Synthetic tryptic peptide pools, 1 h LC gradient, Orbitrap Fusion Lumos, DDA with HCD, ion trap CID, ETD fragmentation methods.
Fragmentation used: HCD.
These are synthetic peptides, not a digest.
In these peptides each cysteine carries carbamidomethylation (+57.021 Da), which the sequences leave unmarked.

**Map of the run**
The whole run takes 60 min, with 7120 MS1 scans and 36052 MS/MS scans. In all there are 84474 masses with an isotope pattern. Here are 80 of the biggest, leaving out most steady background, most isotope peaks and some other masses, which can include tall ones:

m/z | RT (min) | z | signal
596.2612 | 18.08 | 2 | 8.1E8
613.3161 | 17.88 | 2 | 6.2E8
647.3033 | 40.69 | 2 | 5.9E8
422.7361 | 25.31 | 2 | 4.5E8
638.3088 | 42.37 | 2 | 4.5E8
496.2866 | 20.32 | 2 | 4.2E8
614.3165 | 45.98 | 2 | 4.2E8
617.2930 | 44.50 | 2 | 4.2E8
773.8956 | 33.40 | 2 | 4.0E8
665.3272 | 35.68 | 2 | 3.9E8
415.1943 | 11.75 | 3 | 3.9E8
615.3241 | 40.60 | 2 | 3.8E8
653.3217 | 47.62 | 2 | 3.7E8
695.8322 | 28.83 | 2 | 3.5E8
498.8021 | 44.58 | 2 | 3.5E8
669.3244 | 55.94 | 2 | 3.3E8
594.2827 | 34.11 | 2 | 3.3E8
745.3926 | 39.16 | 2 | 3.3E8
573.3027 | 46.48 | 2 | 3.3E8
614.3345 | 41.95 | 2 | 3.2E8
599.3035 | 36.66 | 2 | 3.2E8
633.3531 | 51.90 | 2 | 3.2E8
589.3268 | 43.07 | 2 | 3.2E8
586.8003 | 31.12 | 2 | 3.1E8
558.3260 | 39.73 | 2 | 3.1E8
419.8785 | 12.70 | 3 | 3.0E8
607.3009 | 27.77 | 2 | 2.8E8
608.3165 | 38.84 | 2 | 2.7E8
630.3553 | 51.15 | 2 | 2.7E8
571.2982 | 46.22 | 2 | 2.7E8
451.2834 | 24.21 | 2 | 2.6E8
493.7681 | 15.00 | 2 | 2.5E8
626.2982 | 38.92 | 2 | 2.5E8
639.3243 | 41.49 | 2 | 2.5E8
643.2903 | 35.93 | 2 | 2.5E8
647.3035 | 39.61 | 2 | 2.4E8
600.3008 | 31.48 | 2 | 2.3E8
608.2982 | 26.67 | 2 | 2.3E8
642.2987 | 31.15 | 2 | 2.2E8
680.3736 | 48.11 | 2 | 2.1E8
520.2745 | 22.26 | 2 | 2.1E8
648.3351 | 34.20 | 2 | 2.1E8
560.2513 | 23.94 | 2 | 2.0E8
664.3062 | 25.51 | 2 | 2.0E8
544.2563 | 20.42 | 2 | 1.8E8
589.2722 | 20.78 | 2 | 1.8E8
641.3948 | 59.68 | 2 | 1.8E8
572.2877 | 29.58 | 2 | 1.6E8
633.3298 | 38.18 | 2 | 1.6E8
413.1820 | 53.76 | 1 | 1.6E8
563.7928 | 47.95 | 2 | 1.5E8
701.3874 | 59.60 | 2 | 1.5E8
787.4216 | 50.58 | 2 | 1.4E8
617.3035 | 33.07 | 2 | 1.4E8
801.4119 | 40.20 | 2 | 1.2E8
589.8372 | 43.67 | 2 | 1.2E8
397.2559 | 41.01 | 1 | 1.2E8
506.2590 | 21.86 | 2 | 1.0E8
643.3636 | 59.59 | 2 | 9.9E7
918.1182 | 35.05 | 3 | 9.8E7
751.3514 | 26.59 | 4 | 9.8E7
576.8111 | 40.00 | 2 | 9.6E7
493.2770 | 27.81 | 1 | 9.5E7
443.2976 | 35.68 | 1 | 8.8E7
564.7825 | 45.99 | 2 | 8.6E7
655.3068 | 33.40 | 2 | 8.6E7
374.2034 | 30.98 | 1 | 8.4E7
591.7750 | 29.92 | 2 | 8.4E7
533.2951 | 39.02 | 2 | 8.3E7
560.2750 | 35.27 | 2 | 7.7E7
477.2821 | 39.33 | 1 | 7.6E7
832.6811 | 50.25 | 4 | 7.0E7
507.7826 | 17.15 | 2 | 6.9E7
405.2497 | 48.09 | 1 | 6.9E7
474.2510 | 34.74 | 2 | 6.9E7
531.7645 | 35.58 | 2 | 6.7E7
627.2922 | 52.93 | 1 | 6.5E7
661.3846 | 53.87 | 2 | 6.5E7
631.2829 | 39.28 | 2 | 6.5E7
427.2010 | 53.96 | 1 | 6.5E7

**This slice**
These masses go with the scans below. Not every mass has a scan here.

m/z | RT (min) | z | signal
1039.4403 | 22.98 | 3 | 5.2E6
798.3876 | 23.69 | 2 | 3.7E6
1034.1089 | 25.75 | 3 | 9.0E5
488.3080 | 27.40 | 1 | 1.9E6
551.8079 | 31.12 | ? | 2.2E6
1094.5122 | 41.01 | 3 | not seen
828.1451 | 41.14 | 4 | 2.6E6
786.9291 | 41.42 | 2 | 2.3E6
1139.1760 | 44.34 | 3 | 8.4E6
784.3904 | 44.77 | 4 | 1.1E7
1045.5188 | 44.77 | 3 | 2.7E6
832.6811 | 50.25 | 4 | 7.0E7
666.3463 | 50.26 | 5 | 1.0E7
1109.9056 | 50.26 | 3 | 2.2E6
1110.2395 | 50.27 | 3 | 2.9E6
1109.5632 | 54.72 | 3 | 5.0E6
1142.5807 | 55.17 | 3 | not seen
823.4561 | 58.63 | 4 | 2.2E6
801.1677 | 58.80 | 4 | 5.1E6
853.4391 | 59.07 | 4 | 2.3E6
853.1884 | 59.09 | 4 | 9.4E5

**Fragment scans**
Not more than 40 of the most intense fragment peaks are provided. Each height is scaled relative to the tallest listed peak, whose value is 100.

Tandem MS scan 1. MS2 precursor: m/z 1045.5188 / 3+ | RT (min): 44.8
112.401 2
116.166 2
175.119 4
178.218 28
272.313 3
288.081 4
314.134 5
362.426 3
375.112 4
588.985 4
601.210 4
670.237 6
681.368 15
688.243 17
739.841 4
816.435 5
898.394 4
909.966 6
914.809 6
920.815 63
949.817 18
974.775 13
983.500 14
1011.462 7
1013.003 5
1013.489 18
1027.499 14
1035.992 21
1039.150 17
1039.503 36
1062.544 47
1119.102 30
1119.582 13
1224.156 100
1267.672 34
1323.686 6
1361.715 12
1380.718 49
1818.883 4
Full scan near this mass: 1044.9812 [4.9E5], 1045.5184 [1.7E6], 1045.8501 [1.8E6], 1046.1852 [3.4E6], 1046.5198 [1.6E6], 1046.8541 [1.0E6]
Match: DGDSPESPILGTFTGAEVPSHLTSNSHILR [90%]
Labelled peaks: 175.119 y1 +R, 1361.715 y12, 681.368 y12(2+), 909.966 y17(2+), 983.500 y18(2+) +F, 1062.544 y20(2+) +GT, 1119.102 y21(2+) +L, 1224.156 y23(2+) +PI, 1267.672 y24(2+) +S, 1380.718 y26(2+) +PE, 949.817 y27(3+) +S, 288.081 b3 +DGD, 375.112 b4 +S, 601.210 b6 +PE, 688.243 b7 +S, 898.394 b9 +PI, 1011.462 b10 +L, 1323.686 y25-NH3(2+), 670.237 b7-H2O, 1039.503 prec-H2O(3+), 314.134 int. SPE

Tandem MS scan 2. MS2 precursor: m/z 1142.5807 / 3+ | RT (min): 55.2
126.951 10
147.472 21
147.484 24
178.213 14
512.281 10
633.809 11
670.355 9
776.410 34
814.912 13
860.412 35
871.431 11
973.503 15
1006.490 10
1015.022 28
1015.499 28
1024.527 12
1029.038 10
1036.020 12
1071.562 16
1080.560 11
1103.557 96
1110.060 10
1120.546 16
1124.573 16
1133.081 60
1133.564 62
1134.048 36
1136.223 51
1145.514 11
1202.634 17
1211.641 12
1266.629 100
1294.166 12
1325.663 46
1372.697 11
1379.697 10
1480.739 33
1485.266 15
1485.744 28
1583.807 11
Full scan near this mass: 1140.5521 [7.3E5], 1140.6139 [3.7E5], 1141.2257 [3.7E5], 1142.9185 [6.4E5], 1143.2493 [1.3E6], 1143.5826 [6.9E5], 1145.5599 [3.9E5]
Match: KNWFSLPVTATAENCILTIYPYM(ox)AIHLDK [90%]
Labelled peaks: 512.281 y4, 1006.490 y8, 1103.557 y9 +P, 1266.629 y10 +Y, 633.809 y10(2+), 1379.697 y11 +I, 1480.739 y12 +T, 1325.663 y23(2+), 776.410 b6, 860.412 b15(2+), 973.503 b17(2+) +IL, 1080.560 b19(2+) +TI, 1202.634 y10-CH4SO, 1583.807 y27-NH3(2+), 1015.022 b18-H2O(2+), 1015.499 b18-NH3(2+), 1071.562 b19-H2O(2+)

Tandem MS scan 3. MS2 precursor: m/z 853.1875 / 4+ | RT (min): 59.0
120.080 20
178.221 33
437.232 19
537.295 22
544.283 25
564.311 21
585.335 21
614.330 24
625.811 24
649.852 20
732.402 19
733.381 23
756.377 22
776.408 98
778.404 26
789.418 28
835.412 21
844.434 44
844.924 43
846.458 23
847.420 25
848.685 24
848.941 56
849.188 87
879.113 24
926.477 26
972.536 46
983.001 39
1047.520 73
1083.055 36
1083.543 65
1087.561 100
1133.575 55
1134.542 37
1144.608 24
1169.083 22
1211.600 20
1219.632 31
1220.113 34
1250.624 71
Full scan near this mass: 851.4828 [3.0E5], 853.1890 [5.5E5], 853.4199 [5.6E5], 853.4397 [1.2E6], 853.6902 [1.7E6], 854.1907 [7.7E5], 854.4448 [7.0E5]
Compared with scan 2, the neutral mass is about 16.00 Da lighter. The peaks in common include scan 2's b6. Shifted by that mass, divided by the ion's charge: scan 2's y9 to 1087.561, y10 to 1250.624, y10(2+) to 625.811.
Match: KNWFSLPVTATAENCILTIYPYMAIHLDK [90%]
Labelled peaks: 1087.561 y9, 544.283 y9(2+), 1250.624 y10 +Y, 625.811 y10(2+), 789.418 y13(2+) +LTI, 564.311 y14(3+) +I, 983.001 y16(2+) +NC, 1047.520 y17(2+) +E, 1083.055 y18(2+) +A, 1133.575 y19(2+) +T, 1169.083 y20(2+) +A, 1219.632 y21(2+) +T, 776.408 b6, 437.232 b7(2+) +P, 972.536 b8 +V, 537.295 b9(2+) +T, 1144.608 b10 +A, 614.330 b11-H2O(2+), 649.852 b12-H2O(2+), 848.685 prec-H2O(4+), 848.941 prec-NH3(4+), 120.080 immonium F, 849.188 prec-NH3(4+)+i, 1083.543 y18(2+)+i

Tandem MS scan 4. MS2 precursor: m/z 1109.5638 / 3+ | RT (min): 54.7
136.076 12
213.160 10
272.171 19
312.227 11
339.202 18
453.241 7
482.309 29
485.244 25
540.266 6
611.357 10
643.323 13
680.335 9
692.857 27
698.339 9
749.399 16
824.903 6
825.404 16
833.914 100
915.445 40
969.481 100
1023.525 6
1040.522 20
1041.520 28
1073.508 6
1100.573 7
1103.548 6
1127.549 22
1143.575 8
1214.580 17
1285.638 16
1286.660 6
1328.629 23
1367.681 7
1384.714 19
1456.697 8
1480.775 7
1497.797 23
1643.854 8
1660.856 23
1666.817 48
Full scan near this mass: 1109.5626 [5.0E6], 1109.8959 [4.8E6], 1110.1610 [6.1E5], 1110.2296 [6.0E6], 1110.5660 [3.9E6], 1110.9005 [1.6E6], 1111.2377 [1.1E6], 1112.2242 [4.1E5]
Match: VLVLDANDNSPFVLYPLQNSSAPCTEPLPR [99%]
Labelled peaks: 272.171 y2 +PR, 482.309 y4 +PL, 969.481 y8, 485.244 y8(2+), 1040.522 y9 +A, 1127.549 y10 +S, 1214.580 y11 +S, 1328.629 y12 +N, 1456.697 y13 +Q, 1666.817 y15 +PL, 833.914 y15(2+), 915.445 y16(2+) +Y, 1143.575 y20(2+), 213.160 b2 +VL, 312.227 b3 +V, 1041.520 b10, 1285.638 b12 +PF, 1384.714 b13 +V, 1497.797 b14 +L, 1660.856 b15 +Y, 824.903 y15-H2O(2+), 825.404 y15-NH3(2+), 1367.681 b13-NH3, 1480.775 b14-NH3, 1103.548 prec-H2O(3+), 339.202 int. PLQ, 453.241 int. PLQN, 136.076 immonium Y, 1286.660 b12+i

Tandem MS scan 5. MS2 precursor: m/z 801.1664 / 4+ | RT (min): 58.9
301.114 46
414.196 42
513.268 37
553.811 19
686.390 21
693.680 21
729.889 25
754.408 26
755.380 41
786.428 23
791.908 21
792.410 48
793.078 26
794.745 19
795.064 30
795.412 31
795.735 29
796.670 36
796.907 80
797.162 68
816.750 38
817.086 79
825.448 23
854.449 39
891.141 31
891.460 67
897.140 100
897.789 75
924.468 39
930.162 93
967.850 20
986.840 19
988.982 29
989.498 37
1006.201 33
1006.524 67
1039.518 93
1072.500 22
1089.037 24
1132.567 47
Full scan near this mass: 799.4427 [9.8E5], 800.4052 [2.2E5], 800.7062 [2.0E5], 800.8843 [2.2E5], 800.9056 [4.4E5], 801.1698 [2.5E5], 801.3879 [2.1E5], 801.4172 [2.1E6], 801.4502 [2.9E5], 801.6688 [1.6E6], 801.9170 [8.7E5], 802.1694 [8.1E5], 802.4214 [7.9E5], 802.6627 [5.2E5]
Match: ANDLVQLAISVTEEM(ox)LPIHQDELLAHTGK [99%]
Labelled peaks: 729.889 y13(2+), 786.428 y14(2+) +L, 924.468 y16(2+) +EM(ox), 988.982 y17(2+) +E, 1039.518 y18(2+) +T, 1089.037 y19(2+) +V, 1132.567 y20(2+) +S, 755.380 y20(3+), 793.078 y21(3+) +I, 816.750 y22(3+) +A, 854.449 y23(3+) +L, 897.140 y24(3+) +Q, 930.162 y25(3+) +V, 967.850 y26(3+) +L, 1006.201 y27(3+) +D, 301.114 b3 +AND, 414.196 b4 +L, 513.268 b5 +V, 754.408 b7 +QL, 825.448 b8 +A, 796.670 prec-H2O(4+), 796.907 prec-NH3(4+), 797.162 prec-NH3(4+)+i, 817.086 y22(3+)+i, 989.498 y17(2+)+i, 1006.524 y27(3+)+i

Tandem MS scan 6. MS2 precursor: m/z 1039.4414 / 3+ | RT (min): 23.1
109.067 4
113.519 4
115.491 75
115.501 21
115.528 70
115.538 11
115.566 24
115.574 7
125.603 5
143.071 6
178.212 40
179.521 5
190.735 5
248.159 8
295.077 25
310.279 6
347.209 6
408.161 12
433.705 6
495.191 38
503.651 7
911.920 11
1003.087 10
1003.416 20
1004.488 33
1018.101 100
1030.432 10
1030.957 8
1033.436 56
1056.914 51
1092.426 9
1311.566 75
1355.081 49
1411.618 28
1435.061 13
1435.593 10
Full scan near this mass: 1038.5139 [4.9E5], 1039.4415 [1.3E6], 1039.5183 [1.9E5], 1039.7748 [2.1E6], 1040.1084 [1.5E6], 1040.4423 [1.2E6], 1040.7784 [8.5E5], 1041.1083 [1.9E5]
Match: M(ox)M(ox)LSPDQAADSDHPSSAHSDPESLGGTDTK [60%]; else something unlisted [40%]
Labelled peaks: 248.159 y2 +TK, 1004.488 y10, 911.920 y18(2+), 1311.566 y26(2+), 1355.081 y27(2+) +S, 1411.618 y28(2+) +L, 295.077 b2 +M(ox)M(ox), 408.161 b3 +L, 495.191 b4 +S, 1092.426 b10, 1056.914 b20(2+), 1435.061 b28(2+), 1018.101 prec-CH4SO(3+), 1033.436 prec-H2O(3+)

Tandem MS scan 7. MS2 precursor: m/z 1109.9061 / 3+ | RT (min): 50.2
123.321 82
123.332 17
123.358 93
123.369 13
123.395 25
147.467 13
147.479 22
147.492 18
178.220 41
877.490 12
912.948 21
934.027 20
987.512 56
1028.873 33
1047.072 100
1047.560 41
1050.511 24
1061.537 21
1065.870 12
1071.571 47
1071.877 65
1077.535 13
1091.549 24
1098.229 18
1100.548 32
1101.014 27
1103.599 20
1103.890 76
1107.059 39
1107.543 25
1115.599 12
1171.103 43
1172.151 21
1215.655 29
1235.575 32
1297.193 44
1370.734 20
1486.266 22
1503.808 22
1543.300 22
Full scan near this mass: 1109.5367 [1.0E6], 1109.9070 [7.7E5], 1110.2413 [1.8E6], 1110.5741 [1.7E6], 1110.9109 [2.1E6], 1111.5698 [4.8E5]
Match: DQLGSSFYSHLPELHIFQIKGEIGNQLEK [90%]
Labelled peaks: 987.512 y9, 1115.599 y10 +K, 1503.808 y13 +FQI, 877.490 y15(2+) +HI, 934.027 y16(2+) +L, 1047.072 y18(2+) +PE, 1103.599 y19(2+) +L, 1172.151 y20(2+) +H, 1215.655 y21(2+) +S, 1297.193 y22(2+) +Y, 1370.734 y23(2+) +F, 1486.266 y26(2+) +GSS, 1028.873 y27(3+) +L, 1071.571 y28(3+) +Q, 1235.575 b11, 912.948 b16(2+), 1050.511 b18(2+) +FQ, 1107.059 b19(2+) +I, 1171.103 b20(2+) +K, 1103.890 prec-H2O(3+), 1047.560 y18(2+)+i, 1107.543 b19(2+)+i

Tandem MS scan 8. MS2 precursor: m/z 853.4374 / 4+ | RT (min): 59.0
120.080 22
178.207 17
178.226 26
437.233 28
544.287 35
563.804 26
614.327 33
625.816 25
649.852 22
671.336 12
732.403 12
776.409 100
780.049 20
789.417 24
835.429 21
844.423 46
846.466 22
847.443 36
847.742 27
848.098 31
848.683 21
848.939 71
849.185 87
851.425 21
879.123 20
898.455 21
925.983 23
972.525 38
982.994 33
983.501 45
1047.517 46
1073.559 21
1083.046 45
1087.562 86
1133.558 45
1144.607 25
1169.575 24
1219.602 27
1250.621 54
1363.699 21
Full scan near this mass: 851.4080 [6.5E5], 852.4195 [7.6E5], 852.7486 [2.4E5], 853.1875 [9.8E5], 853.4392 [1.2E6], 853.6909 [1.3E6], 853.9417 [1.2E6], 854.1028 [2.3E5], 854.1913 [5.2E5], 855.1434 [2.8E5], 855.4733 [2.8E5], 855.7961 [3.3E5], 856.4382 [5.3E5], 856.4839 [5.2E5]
Match: KNWFSLPVTATAENCILTIYPYMAIHLDK with an M+1 precursor [90%]
Labelled peaks: 1087.562 y9, 544.287 y9(2+), 1250.621 y10 +Y, 625.816 y10(2+), 1363.699 y11 +I, 789.417 y13(2+) +LT, 925.983 y15(2+) +CI, 982.994 y16(2+) +N, 1047.517 y17(2+) +E, 1083.046 y18(2+) +A, 1133.558 y19(2+) +T, 1219.602 y21(2+) +TA, 776.409 b6, 437.233 b7(2+) +P, 972.525 b8 +V, 1073.559 b9 +T, 1144.607 b10 +A, 563.804 b10-H2O(2+), 614.327 b11-H2O(2+), 649.852 b12-H2O(2+), 848.683 prec-H2O(4+), 848.939 prec-NH3(4+), 120.080 immonium F, 849.185 prec-NH3(4+)+i, 983.501 y16(2+)+i

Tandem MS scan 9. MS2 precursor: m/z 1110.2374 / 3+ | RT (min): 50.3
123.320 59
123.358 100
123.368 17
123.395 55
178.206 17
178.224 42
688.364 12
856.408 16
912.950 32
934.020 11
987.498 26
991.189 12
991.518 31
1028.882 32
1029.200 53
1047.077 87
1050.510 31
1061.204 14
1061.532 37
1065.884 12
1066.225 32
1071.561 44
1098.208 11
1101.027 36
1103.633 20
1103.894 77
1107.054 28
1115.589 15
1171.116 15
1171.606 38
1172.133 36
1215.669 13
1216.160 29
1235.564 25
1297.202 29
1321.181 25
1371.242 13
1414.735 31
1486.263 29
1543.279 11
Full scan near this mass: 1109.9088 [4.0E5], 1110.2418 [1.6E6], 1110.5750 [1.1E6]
Match: DQLGSSFYSHLPELHIFQIKGEIGNQLEK with an M+1 precursor [90%]
Labelled peaks: 688.364 y6, 987.498 y9 +GEI, 1115.589 y10 +K, 934.020 y16(2+), 1047.077 y18(2+) +PE, 1103.633 y19(2+) +L, 1172.133 y20(2+) +H, 1215.669 y21(2+) +S, 1297.202 y22(2+) +Y, 1486.263 y26(2+), 991.189 y26(3+), 1028.882 y27(3+) +L, 1071.561 y28(3+) +Q, 1235.564 b11, 856.408 b15(2+), 912.950 b16(2+) +I, 1050.510 b18(2+) +FQ, 1107.054 b19(2+) +I, 1171.116 b20(2+) +K, 1103.894 prec-H2O(3+), 991.518 y26(3+)+i, 1029.200 y27(3+)+i, 1171.606 b20(2+)+i, 1216.160 y21(2+)+i

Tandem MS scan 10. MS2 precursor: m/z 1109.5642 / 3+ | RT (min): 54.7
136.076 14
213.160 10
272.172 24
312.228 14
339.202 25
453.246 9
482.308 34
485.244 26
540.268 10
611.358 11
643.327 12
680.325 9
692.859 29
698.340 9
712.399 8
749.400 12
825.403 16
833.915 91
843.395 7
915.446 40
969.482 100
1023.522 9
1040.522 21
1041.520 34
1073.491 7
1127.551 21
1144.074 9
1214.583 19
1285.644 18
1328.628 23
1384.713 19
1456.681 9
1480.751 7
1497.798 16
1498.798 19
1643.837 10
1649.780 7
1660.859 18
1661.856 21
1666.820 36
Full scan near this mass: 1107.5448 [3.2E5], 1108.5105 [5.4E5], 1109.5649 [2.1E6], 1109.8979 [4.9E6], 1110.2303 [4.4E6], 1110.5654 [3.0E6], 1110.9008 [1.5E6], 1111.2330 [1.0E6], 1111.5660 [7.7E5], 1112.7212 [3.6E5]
The same precursor as scan 4 and at about the same time. Shared peaks include scan 4's y9, y10, y11, y12, y13, y15, y15(2+) and y16(2+).
Match: VLVLDANDNSPFVLYPLQNSSAPCTEPLPR [99%]
Labelled peaks: 272.172 y2 +PR, 482.308 y4 +PL, 712.399 y6 +TE, 969.482 y8 +PC, 485.244 y8(2+), 1040.522 y9 +A, 1127.551 y10 +S, 1214.583 y11 +S, 1328.628 y12 +N, 1456.681 y13 +Q, 1666.820 y15 +PL, 833.915 y15(2+), 915.446 y16(2+) +Y, 213.160 b2 +VL, 312.228 b3 +V, 1041.520 b10, 1285.644 b12 +PF, 1384.713 b13 +V, 1497.798 b14 +L, 1660.859 b15 +Y, 825.403 y15-NH3(2+), 1643.837 b15-NH3, 339.202 int. PLQ, 453.246 int. PLQN, 136.076 immonium Y, 1498.798 b14+i, 1661.856 b15+i

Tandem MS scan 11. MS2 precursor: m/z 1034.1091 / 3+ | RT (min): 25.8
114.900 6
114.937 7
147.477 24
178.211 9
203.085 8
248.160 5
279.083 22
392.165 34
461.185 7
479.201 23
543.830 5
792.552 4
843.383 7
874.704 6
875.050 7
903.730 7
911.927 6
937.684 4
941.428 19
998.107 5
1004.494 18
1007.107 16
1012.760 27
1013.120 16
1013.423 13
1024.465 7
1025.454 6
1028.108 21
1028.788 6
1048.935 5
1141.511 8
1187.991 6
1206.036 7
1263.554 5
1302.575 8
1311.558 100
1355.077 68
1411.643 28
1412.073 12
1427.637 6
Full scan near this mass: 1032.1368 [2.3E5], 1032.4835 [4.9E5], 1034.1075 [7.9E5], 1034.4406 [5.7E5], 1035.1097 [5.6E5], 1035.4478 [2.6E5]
Match: MM(ox)LSPDQAADSDHPSSAHSDPESLGGTDTK [60%]; else M(ox)MLSPDQAADSDHPSSAHSDPESLGGTDTK [30%]
Too few site-determining ions to place the modification firmly.
Labelled peaks, taking the likeliest candidate: 248.160 y2 +TK, 1004.494 y10, 843.383 y17(2+), 911.927 y18(2+) +H, 1141.511 y23(2+), 1311.558 y26(2+) +PDQ, 1355.077 y27(2+) +S, 903.730 y27(3+), 1411.643 y28(2+) +L, 941.428 y28(3+), 279.083 b2 +MM(ox), 392.165 b3 +L, 479.201 b4 +S, 1048.935 b20(2+), 1302.575 y26-H2O(2+), 461.185 b4-H2O, 1028.108 prec-H2O(3+)

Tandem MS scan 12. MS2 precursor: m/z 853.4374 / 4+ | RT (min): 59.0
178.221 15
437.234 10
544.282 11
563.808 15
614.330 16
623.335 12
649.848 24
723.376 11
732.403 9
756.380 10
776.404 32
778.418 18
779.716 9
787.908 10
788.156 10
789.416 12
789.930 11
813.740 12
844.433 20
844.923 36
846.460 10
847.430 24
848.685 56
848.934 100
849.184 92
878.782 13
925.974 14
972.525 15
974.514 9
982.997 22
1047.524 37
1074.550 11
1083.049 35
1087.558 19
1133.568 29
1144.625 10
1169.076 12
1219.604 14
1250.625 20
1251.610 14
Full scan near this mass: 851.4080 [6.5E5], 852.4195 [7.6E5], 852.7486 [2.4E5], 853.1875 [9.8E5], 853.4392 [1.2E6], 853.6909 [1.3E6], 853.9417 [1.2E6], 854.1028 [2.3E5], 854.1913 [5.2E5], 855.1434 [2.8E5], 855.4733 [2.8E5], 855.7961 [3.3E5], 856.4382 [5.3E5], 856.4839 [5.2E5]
Match: KNWFSLPVTATAENCILTIYPYMAIHLDK with an M+1 precursor [90%]
Labelled peaks: 1087.558 y9, 544.282 y9(2+), 1250.625 y10 +Y, 789.416 y13(2+) +LTI, 925.974 y15(2+) +CI, 982.997 y16(2+) +N, 1047.524 y17(2+) +E, 1083.049 y18(2+) +A, 1133.568 y19(2+) +T, 1169.076 y20(2+) +A, 779.716 y20(3+), 1219.604 y21(2+) +T, 878.782 y23(3+) +PV, 776.404 b6, 437.234 b7(2+) +P, 972.525 b8 +V, 1144.625 b10 +TA, 623.335 b11(2+) +T, 723.376 b13(2+) +AE, 1074.550 y18-NH3(2+), 563.808 b10-H2O(2+), 614.330 b11-H2O(2+), 649.848 b12-H2O(2+), 848.685 prec-H2O(4+), 848.934 prec-NH3(4+), 789.930 y13(2+)+i, 849.184 prec-NH3(4+)+i, 1251.610 y10+i

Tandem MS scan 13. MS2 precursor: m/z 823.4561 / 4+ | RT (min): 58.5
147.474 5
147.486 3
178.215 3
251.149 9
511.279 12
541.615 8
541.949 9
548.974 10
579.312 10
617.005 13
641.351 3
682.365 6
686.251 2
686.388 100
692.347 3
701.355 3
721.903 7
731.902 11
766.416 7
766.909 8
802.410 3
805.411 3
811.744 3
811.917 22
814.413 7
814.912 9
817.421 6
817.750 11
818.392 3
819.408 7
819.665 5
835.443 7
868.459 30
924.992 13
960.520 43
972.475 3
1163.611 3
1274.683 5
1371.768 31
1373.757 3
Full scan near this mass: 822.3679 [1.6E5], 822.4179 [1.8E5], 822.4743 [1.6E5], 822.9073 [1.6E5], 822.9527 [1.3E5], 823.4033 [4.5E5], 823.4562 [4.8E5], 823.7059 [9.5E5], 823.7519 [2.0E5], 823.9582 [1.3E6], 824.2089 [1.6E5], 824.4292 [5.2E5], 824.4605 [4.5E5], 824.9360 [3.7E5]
Match: HIPPCIHIPLANVCILAPPM(ox)LNPIIYGIK [90%]
Labelled peaks: 1371.768 y12, 686.388 y12(2+), 721.903 y13(2+) +A, 251.149 b2 +HI, 682.365 b12(2+), 731.902 b13(2+) +V, 811.917 b14(2+) +C, 541.615 b14(3+), 868.459 b15(2+) +I, 579.312 b15(3+), 924.992 b16(2+) +L, 617.005 b16(3+), 960.520 b17(2+) +A, 541.949 b14(3+)+i

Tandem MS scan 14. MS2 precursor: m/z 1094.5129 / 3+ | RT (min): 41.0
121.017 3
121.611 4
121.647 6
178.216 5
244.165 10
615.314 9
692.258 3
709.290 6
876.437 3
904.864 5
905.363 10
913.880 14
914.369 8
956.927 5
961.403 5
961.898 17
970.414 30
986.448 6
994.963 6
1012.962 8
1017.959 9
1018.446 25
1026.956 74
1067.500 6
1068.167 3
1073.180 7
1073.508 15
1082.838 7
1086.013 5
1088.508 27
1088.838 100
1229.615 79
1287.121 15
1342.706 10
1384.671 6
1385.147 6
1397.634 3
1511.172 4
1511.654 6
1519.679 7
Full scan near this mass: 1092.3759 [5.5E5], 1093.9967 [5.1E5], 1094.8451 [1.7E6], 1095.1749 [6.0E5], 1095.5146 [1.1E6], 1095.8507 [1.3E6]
Match: QEAADGHPAM(ox)SSHFTQDLLPEQGIQDAFPK [60%]; else something unlisted [40%]
Labelled peaks: 244.165 y2 +PK, 1229.615 y11, 615.314 y11(2+), 1342.706 y12 +L, 1287.121 y23(2+), 709.290 b7, 913.880 b17(2+), 970.414 b18(2+) +L, 1026.956 b19(2+) +L, 1519.679 b28(2+), 692.258 b7-NH3, 904.864 b17-H2O(2+), 905.363 b17-NH3(2+), 961.403 b18-H2O(2+), 961.898 b18-NH3(2+), 1017.959 b19-H2O(2+), 1018.446 b19-NH3(2+), 1511.172 b28-NH3(2+), 1073.180 prec-CH4SO(3+), 1088.508 prec-H2O(3+), 1088.838 prec-NH3(3+), 914.369 b17(2+)+i, 1073.508 prec-CH4SO(3+)+i, 1511.654 b28-NH3(2+)+i

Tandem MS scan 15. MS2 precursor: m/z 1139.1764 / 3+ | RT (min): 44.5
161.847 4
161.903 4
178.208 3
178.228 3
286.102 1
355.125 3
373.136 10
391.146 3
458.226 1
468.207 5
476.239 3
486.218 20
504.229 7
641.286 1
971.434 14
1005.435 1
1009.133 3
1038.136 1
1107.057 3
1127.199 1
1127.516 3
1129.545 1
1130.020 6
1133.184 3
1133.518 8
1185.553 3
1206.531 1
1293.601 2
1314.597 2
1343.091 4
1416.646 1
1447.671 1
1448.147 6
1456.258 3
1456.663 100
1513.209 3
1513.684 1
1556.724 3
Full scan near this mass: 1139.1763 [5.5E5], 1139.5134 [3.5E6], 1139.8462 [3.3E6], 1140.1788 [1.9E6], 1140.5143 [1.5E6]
Match: DSTSIPNDTDWVHLNTLQCNVNSYSSYER [90%]
Labelled peaks: 641.286 y5, 1005.435 y8 +NSY, 1185.553 y19(2+), 1293.601 y21(2+) +TD, 1456.663 y24(2+) +PND, 1513.209 y25(2+) +I, 1038.136 y26(3+) +S, 391.146 b4, 504.229 b5 +I, 1556.724 b27(2+), 1447.671 y24-H2O(2+), 1448.147 y24-NH3(2+), 286.102 b3-H2O, 373.136 b4-H2O, 486.218 b5-H2O, 1314.597 b12-NH3, 476.239 a5, 1133.184 prec-H2O(3+), 1133.518 prec-NH3(3+)

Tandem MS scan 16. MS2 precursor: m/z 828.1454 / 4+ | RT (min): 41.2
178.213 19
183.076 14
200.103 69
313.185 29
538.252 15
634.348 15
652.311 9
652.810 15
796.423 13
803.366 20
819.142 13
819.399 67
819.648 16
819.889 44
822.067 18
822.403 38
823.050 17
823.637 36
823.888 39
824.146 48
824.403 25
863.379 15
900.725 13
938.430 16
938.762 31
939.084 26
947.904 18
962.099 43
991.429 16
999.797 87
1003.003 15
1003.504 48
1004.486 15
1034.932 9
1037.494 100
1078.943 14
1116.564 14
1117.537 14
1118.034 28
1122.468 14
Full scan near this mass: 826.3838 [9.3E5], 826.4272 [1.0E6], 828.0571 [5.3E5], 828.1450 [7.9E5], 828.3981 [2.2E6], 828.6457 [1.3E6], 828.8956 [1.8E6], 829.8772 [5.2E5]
Match: AQILALLKSESSSSCEELNSEM(ox)TEHFPQK [90%]
Labelled peaks: 803.366 y13(2+), 947.904 y15(2+) +CE, 991.429 y16(2+) +S, 1034.932 y17(2+) +S, 900.725 y23(3+), 938.430 y24(3+) +L, 962.099 y25(3+) +A, 999.797 y26(3+) +L, 1037.494 y27(3+) +I, 200.103 b2 +AQ, 313.185 b3 +I, 183.076 b2-NH3, 823.637 prec-H2O(4+), 823.888 prec-NH3(4+), 824.146 prec-NH3(4+)+i, 824.403 prec-NH3(4+)+2i, 938.762 y24(3+)+i, 939.084 y24(3+)+2i

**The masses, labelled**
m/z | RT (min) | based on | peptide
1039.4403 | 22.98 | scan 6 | M(ox)M(ox)LSPDQAADSDHPSSAHSDPESLGGTDTK (uncertain)
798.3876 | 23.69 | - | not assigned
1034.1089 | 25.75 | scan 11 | MM(ox)LSPDQAADSDHPSSAHSDPESLGGTDTK (site uncertain)
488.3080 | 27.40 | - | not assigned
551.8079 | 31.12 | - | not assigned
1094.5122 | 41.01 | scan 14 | QEAADGHPAM(ox)SSHFTQDLLPEQGIQDAFPK (uncertain)
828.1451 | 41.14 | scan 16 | AQILALLKSESSSSCEELNSEM(ox)TEHFPQK
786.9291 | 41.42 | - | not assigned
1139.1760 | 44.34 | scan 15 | DSTSIPNDTDWVHLNTLQCNVNSYSSYER
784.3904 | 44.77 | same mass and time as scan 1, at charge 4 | DGDSPESPILGTFTGAEVPSHLTSNSHILR
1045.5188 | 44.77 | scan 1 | DGDSPESPILGTFTGAEVPSHLTSNSHILR
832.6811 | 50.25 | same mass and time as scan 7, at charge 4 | DQLGSSFYSHLPELHIFQIKGEIGNQLEK
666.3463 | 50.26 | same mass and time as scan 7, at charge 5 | DQLGSSFYSHLPELHIFQIKGEIGNQLEK
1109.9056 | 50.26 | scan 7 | DQLGSSFYSHLPELHIFQIKGEIGNQLEK
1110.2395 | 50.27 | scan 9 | DQLGSSFYSHLPELHIFQIKGEIGNQLEK with an M+1 precursor
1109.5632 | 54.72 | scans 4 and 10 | VLVLDANDNSPFVLYPLQNSSAPCTEPLPR
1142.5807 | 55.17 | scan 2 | KNWFSLPVTATAENCILTIYPYM(ox)AIHLDK
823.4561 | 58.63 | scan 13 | HIPPCIHIPLANVCILAPPM(ox)LNPIIYGIK
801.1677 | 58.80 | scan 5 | ANDLVQLAISVTEEM(ox)LPIHQDELLAHTGK
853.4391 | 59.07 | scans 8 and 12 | KNWFSLPVTATAENCILTIYPYMAIHLDK with an M+1 precursor
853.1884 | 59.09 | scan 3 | KNWFSLPVTATAENCILTIYPYMAIHLDK